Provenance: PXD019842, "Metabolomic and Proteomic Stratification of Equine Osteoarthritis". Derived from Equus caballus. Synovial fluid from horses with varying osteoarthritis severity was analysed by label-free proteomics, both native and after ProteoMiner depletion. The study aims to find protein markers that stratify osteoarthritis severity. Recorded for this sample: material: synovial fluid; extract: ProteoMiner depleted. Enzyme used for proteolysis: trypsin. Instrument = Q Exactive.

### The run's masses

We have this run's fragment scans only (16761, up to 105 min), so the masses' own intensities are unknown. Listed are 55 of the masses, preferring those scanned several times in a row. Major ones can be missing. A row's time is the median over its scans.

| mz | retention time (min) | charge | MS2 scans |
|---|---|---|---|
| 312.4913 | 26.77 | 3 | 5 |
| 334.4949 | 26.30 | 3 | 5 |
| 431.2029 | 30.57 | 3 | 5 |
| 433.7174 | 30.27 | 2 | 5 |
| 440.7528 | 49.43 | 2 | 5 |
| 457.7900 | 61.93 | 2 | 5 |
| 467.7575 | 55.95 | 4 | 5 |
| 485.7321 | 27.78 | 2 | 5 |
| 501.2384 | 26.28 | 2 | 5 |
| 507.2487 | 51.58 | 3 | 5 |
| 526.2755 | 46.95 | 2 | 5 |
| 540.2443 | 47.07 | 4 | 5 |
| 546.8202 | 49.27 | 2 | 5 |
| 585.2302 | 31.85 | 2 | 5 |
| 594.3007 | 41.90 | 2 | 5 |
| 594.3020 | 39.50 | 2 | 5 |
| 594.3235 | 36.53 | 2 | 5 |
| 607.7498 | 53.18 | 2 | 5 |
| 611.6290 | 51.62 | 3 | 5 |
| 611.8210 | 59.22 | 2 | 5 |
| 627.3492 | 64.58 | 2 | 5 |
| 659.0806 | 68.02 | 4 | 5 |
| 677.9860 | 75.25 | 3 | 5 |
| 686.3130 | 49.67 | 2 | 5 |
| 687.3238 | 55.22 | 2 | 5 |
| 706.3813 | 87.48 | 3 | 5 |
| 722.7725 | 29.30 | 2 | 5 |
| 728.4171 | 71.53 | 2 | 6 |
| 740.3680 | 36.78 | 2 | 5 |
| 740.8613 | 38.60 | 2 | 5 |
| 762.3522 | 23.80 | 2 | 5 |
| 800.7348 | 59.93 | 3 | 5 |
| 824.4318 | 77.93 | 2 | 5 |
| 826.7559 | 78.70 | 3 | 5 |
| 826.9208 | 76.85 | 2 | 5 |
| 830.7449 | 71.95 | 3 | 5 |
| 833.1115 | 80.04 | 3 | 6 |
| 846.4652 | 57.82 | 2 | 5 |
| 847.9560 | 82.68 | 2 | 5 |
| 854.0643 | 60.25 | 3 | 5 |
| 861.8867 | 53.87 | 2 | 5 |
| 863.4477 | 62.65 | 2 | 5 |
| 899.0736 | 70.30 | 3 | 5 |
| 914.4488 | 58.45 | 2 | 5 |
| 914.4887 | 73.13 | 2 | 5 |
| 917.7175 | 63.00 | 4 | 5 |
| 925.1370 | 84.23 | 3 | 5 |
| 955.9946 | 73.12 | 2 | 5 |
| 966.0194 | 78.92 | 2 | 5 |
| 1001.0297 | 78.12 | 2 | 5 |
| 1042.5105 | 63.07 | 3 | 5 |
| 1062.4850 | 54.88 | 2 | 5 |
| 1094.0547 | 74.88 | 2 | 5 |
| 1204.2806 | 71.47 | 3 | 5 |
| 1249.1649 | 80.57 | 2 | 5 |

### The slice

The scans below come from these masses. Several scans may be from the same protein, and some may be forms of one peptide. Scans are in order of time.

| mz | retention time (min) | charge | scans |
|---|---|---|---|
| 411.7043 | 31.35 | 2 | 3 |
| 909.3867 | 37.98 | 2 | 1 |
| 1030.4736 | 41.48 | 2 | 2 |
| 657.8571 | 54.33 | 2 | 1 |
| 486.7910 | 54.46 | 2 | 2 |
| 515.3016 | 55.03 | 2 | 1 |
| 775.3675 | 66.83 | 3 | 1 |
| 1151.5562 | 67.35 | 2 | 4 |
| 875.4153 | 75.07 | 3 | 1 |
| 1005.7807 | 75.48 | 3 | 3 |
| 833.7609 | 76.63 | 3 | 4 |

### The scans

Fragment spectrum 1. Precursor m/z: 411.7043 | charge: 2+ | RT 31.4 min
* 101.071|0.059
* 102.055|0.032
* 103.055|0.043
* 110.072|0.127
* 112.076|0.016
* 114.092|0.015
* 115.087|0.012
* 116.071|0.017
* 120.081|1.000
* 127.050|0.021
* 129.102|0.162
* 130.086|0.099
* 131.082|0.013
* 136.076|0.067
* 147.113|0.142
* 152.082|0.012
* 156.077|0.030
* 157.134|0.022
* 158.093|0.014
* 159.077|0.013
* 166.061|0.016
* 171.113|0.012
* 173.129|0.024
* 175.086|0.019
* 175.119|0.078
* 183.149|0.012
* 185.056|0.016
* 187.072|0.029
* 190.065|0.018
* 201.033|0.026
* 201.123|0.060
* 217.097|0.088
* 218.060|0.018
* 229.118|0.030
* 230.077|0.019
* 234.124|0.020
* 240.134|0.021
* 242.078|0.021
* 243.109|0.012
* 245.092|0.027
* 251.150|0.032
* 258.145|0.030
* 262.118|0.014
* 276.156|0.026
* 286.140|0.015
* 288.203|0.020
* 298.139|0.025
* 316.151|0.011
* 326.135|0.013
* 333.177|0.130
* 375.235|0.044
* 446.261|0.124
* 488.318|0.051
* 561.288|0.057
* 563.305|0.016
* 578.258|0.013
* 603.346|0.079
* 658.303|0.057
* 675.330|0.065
ID: FNDLGEK
How sure: 0.99
Peak annotations:
102.055	E immonium
120.081	F immonium
129.102	y1-H2O
130.086	y1-NH3
147.113	y1
159.077	internal GE-CO
171.113	internal LG
187.072	internal GE
201.123	internal DL-CO
229.118	internal DL
230.077	internal ND
234.124	a2
245.092	b2-NH3
258.145	y2-H2O
262.118	b2
276.156	y2
286.140	internal DLG
316.151	y3-NH3
333.177	y3
446.261	y4
561.288	y5
658.303	y6-NH3
675.330	y6

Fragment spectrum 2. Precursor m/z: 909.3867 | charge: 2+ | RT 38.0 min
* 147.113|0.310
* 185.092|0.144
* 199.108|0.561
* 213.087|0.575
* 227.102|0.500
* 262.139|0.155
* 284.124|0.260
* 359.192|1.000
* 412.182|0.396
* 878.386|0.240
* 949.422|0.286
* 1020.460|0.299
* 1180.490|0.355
ID: PEPDAQC[+57.0215]AAFQEDPDK
How sure: 0.99
Peak annotations:
147.113	y1
185.092	internal PD-CO
199.108	a2
213.087	internal PD
227.102	b2
262.139	y2
284.124	internal PDA
359.192	y3
412.182	internal PDAQ
878.386	y7
949.422	y8
1020.460	y9
1180.490	y10

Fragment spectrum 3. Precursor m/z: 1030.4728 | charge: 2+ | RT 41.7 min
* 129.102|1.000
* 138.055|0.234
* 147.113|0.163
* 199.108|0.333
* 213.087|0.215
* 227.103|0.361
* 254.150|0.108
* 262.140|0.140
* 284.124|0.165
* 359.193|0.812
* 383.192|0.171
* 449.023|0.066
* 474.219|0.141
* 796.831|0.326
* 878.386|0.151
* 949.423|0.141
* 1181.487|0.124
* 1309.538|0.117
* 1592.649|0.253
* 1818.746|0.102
Relative to scan 2, this peptide measures about 242.17 Da heavier. The peaks in common include scan 2's y1, y2, y3, y7 and y8.
ID: LKPEPDAQ[+0.9840]C[+57.0215]AAFQEDPDK
How sure: 0.80
Peak annotations:
129.102	y1-H2O
147.113	y1
199.108	internal PE-CO
213.087	internal PD
227.103	internal PE
262.140	y2
284.124	internal PDA
359.193	y3
474.219	y4
796.831	y14^2
878.386	y7
949.423	y8
1309.538	y11
1592.649	y14
1818.746	y16

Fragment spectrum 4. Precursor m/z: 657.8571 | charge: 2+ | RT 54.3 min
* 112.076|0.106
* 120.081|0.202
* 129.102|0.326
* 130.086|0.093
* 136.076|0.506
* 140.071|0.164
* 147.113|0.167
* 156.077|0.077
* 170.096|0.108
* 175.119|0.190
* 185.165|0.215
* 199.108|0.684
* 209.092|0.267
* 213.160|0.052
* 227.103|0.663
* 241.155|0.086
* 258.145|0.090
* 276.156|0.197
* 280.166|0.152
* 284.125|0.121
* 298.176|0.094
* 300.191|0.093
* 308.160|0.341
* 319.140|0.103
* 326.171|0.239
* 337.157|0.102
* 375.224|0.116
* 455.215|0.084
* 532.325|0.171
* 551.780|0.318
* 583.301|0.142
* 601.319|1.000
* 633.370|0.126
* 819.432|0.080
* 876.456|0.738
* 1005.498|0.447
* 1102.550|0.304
ID: VLPEGGETPLFR
How sure: 0.99
Peak annotations:
120.081	F immonium
175.119	y1
185.165	a2
213.160	b2
284.125	internal PEG
532.325	y4
551.780	y10^2
633.370	y5
819.432	y7
876.456	y8
1005.498	y9
1102.550	y10

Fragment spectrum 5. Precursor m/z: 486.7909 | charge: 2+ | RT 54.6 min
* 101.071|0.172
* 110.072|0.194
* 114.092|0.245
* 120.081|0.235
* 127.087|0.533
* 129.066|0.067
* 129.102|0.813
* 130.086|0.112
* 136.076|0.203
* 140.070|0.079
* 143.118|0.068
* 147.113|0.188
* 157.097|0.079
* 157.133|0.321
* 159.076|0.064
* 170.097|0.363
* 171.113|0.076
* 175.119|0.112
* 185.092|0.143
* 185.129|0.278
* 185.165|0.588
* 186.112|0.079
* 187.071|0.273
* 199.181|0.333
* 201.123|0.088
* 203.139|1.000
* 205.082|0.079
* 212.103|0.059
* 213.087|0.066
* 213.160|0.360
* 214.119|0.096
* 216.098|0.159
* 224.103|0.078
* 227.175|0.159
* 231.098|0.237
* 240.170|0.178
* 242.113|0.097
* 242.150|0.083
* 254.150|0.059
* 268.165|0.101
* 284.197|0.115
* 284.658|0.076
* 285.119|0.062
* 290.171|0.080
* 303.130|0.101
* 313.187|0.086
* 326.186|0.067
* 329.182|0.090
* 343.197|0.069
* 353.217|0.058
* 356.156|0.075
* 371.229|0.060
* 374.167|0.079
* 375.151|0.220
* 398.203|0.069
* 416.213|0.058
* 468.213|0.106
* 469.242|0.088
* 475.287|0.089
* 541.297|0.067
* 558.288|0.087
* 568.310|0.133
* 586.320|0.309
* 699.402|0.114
ID: LVASSQLALA
How sure: 0.99
Peak annotations:
101.071	Q immonium
185.129	y2-H2O
185.165	a2
203.139	y2
213.160	b2
284.197	b3
285.119	internal SSQ-H2O
303.130	internal SSQ
313.187	internal QLA
329.182	internal SQL
353.217	b4-H2O
371.229	b4
374.167	internal ASSQ
416.213	internal SSQL
568.310	b6-H2O
586.320	b6
699.402	b7

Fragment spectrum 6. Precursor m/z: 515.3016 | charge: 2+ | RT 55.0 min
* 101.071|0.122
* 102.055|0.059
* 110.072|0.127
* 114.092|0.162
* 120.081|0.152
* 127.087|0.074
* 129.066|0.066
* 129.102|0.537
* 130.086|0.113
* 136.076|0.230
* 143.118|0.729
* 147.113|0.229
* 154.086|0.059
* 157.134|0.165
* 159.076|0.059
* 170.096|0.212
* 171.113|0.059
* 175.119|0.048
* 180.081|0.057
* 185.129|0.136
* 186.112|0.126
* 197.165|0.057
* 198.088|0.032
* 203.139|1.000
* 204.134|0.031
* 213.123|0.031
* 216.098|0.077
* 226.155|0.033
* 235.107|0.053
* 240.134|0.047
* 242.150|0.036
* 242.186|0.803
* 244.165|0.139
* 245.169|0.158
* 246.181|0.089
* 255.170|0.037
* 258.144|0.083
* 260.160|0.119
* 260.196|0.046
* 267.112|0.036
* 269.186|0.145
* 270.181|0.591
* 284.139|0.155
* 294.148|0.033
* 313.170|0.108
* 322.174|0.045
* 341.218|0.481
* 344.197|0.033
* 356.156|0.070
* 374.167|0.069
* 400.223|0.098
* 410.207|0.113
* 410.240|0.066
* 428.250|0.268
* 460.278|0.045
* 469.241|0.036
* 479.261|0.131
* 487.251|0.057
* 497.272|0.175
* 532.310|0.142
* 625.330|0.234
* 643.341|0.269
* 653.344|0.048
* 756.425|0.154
Relative to scan 5, this peptide measures about 57.02 Da heavier. The peaks in common include scan 5's y2. Shifted by that mass: that scan's b2 to 270.181, b3 to 341.218, b4 to 428.250, b6 to 643.341, b7 to 756.425.
ID: [+57.0215]-LVASSQLALA
How sure: 0.90
Peak annotations:
101.071	Q immonium
143.118	a1
159.076	internal AS
171.113	b1
185.129	y2-H2O
198.088	internal SQ-H2O
203.139	y2
216.098	internal SQ
240.134	internal VAS-H2O
242.150	internal QL
242.186	a2
258.144	internal VAS
270.181	b2
341.218	b3
374.167	internal ASSQ
410.240	b4-H2O
428.250	b4
497.272	b5-H2O
625.330	b6-H2O
643.341	b6
756.425	b7

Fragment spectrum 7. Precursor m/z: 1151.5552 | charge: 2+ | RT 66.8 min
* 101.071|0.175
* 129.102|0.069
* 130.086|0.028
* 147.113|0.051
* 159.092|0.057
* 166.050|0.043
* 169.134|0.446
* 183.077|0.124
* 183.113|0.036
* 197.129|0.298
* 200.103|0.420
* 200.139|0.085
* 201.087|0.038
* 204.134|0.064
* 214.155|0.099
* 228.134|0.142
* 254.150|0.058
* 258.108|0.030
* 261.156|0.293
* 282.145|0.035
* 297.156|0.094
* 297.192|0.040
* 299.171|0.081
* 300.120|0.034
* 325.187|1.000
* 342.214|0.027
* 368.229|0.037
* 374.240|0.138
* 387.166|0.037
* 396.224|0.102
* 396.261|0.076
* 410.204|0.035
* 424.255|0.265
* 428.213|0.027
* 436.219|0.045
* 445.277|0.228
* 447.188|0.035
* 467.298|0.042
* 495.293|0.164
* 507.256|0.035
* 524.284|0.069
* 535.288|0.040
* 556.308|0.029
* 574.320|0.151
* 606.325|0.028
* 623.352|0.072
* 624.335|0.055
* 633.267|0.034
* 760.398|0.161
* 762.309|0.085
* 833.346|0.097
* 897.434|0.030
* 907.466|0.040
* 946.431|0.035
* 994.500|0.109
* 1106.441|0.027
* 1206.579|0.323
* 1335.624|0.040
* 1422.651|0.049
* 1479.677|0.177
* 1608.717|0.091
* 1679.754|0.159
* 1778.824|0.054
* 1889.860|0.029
ID: AQPVQVAEGSEPDSFWEALGGK
How sure: 0.99
Peak annotations:
101.071	Q immonium
129.102	y1-H2O
130.086	y1-NH3
147.113	y1
159.092	W immonium
169.134	internal PV-CO
183.077	b2-NH3
197.129	internal PV
200.103	b2
200.139	internal VQ-CO
201.087	internal AE
204.134	y2
228.134	internal VQ
258.108	internal AEG
261.156	y3
297.156	b3
299.171	internal QVA
300.120	internal PDS
325.187	internal QPV
368.229	a4
374.240	y4
387.166	internal WEA
396.224	b4
424.255	internal PVQV
428.213	internal QVAE
445.277	y5
447.188	internal PDSF
495.293	internal PVQVA
507.256	b5-NH3
524.284	b5
556.308	y6-H2O
574.320	y6
606.325	b6-NH3
623.352	b6
624.335	internal PVQVAE
633.267	internal PDSFW
760.398	y7
762.309	internal PDSFWE
907.466	y8
994.500	y9
1206.579	y11
1335.624	y12
1422.651	y13
1479.677	y14
1608.717	y15
1679.754	y16
1778.824	y17
1889.860	y18-NH3

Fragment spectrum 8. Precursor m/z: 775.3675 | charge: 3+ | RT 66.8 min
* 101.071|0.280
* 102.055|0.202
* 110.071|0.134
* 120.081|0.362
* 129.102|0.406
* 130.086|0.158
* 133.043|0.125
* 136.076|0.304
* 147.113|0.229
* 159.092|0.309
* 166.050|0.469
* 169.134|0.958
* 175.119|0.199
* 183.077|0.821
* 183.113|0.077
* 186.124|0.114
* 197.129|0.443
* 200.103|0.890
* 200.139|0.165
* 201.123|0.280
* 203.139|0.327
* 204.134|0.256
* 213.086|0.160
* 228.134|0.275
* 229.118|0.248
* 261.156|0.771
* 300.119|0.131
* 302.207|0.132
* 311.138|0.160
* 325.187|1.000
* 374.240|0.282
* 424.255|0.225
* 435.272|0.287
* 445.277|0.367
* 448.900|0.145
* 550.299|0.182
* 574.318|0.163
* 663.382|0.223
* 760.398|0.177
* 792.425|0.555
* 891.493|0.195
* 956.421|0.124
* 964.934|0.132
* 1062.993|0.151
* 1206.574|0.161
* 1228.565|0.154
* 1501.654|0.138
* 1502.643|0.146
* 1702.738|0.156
Compared with scan 7, the neutral mass is about 21.98 Da heavier. The peaks in common include scan 7's y1, y2, y3, y4, y5, y6, y7 and y11. Shifted by that mass: scan 7's y14 to 1501.654.
ID: AQPVQVAEGSEPDSFWEALGGK with a sodium ion in place of a proton (+21.982 Da); the site is not settled
How sure: 0.90
Peak annotations:
101.071	Q immonium
102.055	E immonium
120.081	F immonium
129.102	y1-H2O
130.086	y1-NH3
147.113	y1
159.092	W immonium
183.077	b2-NH3
186.124	y2-H2O
200.103	b2
204.134	y2
228.134	internal LGG
261.156	y3
300.119	internal PDS
325.187	internal QPV
374.240	y4
424.255	internal PVQV
445.277	y5
574.318	y6
760.398	y7
956.421	y18-NH3^2
964.934	y18^2
1062.993	y20^2
1206.574	y11
1501.654	y14

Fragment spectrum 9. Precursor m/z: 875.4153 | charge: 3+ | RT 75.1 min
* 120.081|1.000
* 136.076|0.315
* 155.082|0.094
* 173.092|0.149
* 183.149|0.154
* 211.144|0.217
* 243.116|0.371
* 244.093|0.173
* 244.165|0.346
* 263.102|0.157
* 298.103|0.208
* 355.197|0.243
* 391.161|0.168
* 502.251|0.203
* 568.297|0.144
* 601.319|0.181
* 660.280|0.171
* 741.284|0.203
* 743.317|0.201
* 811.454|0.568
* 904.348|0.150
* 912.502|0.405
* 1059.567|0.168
ID: EADPPAC[+57.0215]YATVFDQFTPLVEEPK
How sure: 0.90
Peak annotations:
120.081	F immonium
136.076	Y immonium
173.092	a2
183.149	internal PL-CO
211.144	internal PL
243.116	y4-NH3^2
244.093	internal DQ
244.165	y2
263.102	internal FD
298.103	b3-H2O
355.197	y3-H2O
391.161	internal FDQ
502.251	y4
568.297	internal PLVEE
601.319	y5
660.280	internal PPAC[+57.0215]YA
741.284	b7
811.454	y7
904.348	b8
912.502	y8
1059.567	y9

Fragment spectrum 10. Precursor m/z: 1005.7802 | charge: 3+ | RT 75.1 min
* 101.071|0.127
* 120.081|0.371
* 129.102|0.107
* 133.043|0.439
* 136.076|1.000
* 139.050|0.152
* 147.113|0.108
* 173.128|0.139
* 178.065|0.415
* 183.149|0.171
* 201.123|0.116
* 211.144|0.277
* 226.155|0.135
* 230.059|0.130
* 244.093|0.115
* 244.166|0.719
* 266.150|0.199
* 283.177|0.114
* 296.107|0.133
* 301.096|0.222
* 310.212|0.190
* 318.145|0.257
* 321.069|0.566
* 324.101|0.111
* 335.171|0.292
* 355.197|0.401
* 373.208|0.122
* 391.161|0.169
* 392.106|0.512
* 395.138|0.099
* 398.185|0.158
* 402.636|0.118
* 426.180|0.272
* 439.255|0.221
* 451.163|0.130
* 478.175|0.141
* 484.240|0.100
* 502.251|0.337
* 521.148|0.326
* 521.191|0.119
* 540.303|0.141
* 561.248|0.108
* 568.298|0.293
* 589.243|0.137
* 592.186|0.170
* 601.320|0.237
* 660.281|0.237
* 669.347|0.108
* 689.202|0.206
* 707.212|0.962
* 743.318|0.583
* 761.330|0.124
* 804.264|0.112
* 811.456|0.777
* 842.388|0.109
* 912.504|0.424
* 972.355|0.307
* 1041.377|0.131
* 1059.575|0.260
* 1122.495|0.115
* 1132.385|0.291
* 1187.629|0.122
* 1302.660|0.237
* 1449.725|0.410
Relative to scan 9, this peptide measures about 391.09 Da heavier. The peaks in common include that scan's y2, y4, y5, y7, y8 and y9. Shifted by that mass: that scan's b7 to 1132.385 (b10 here).
ID: C[+57.0215]C[+57.0215]AEADPPAC[+57.0215]YATVFDQFTPLVEEPK
How sure: 0.99
Peak annotations:
101.071	Q immonium
120.081	F immonium
129.102	y1-H2O
133.043	a1
136.076	Y immonium
147.113	y1
173.128	internal TV-CO
183.149	internal PL-CO
201.123	internal TV
211.144	internal PL
226.155	y2-H2O
244.093	internal DQ
244.166	y2
266.150	internal PPA
296.107	internal C[+57.0215]Y-CO
310.212	internal PLV
321.069	b2
324.101	internal C[+57.0215]Y
355.197	y3-H2O
373.208	y3
391.161	internal FDQ
392.106	b3
395.138	internal AC[+57.0215]Y
426.180	internal PPAC[+57.0215]
439.255	internal PLVE
484.240	y4-H2O
502.251	y4
521.148	b4
568.298	internal PLVEE
589.243	internal PPAC[+57.0215]Y
592.186	b5
601.320	y5
660.281	internal PPAC[+57.0215]YA
689.202	b6-H2O
707.212	b6
804.264	b7
811.456	y7
912.504	y8
972.355	b9
1059.575	y9
1132.385	b10
1187.629	y10
1302.660	y11
1449.725	y12

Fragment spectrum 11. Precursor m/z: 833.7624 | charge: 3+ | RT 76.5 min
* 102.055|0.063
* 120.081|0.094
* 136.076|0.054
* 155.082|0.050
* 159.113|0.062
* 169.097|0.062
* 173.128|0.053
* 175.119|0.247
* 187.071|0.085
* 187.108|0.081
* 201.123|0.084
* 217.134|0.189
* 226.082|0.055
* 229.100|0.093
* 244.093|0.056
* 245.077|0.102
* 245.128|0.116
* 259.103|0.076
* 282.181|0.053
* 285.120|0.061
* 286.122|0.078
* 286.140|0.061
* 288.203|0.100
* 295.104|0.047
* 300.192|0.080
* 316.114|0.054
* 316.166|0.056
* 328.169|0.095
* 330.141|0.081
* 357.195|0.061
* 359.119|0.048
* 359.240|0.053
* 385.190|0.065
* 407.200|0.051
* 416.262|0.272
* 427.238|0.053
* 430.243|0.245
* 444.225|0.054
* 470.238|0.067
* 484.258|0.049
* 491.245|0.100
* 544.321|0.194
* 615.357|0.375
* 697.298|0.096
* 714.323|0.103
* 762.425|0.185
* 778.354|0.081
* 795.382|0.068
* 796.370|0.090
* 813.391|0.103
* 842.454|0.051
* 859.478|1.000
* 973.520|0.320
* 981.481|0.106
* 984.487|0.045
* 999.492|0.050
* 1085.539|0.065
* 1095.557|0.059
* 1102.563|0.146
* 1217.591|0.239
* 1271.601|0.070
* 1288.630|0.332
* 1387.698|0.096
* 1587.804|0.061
ID: VSNGAGPMVVSLVADENPFAQGALR
How sure: 0.99
Peak annotations:
102.055	E immonium
120.081	F immonium
155.082	internal GP
159.113	a2
169.097	b2-H2O
173.128	internal SL-CO
175.119	y1
187.071	internal AD
187.108	b2
201.123	internal SL
217.134	internal PF-CO
226.082	internal EN-H2O
229.100	internal PM
244.093	internal EN
245.077	internal DE
245.128	internal PF
259.103	internal SNG
282.181	internal VSL-H2O
286.122	internal GPM
286.140	internal VAD
288.203	y2
300.192	internal VSL
316.114	internal ADE
316.166	internal PFA
328.169	internal PMV
330.141	internal SNGA
359.119	internal DEN
359.240	y3
385.190	internal GPMV
416.262	y4
427.238	internal PMVV
430.243	y8^2
444.225	internal PFAQ
544.321	y5
615.357	y6
697.298	b8-NH3
714.323	b8
762.425	y7
795.382	b9-H2O
796.370	b9-NH3
813.391	b9
842.454	y8-NH3
859.478	y8
973.520	y9
981.481	b11-H2O
999.492	b11
1085.539	y10-NH3
1095.557	b12-NH3
1102.563	y10
1217.591	y11
1271.601	y12-NH3
1288.630	y12
1387.698	y13
1587.804	y15

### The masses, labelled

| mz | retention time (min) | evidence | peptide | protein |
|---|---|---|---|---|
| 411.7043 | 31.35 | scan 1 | FNDLGEK | ALB |
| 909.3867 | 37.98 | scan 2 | PEPDAQC[+57.0215]AAFQEDPDK | ALB |
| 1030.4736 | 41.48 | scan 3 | LKPEPDAQ[+0.9840]C[+57.0215]AAFQEDPDK (uncertain) | ALB, if the peptide is right |
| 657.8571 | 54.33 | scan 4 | VLPEGGETPLFR | GSN |
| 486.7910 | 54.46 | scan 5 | LVASSQLALA | ALB |
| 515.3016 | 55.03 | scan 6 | [+57.0215]-LVASSQLALA | ALB |
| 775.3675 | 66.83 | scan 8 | AQPVQVAEGSEPDSFWEALGGK with a sodium ion in place of a proton (+21.982 Da); the site is not settled | GSN |
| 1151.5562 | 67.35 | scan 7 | AQPVQVAEGSEPDSFWEALGGK | GSN |
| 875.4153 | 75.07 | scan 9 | EADPPAC[+57.0215]YATVFDQFTPLVEEPK | a variant or close relative of ALB |
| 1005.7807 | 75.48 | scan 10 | C[+57.0215]C[+57.0215]AEADPPAC[+57.0215]YATVFDQFTPLVEEPK | a variant or close relative of ALB |
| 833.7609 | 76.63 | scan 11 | VSNGAGPMVVSLVADENPFAQGALR | GSN |

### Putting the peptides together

- Scans 1, 2, 5, 6, 9 and 10: 5 peptides of Albumin (ALB, P35747) or of its close relatives. Scan 3 may belong here too.
- Scans 4, 7, 8 and 11: 3 peptides of Gelsolin (GSN, Q28372). These scans cover residues 252-276, 328-339 and 576-597 of its 731 residues.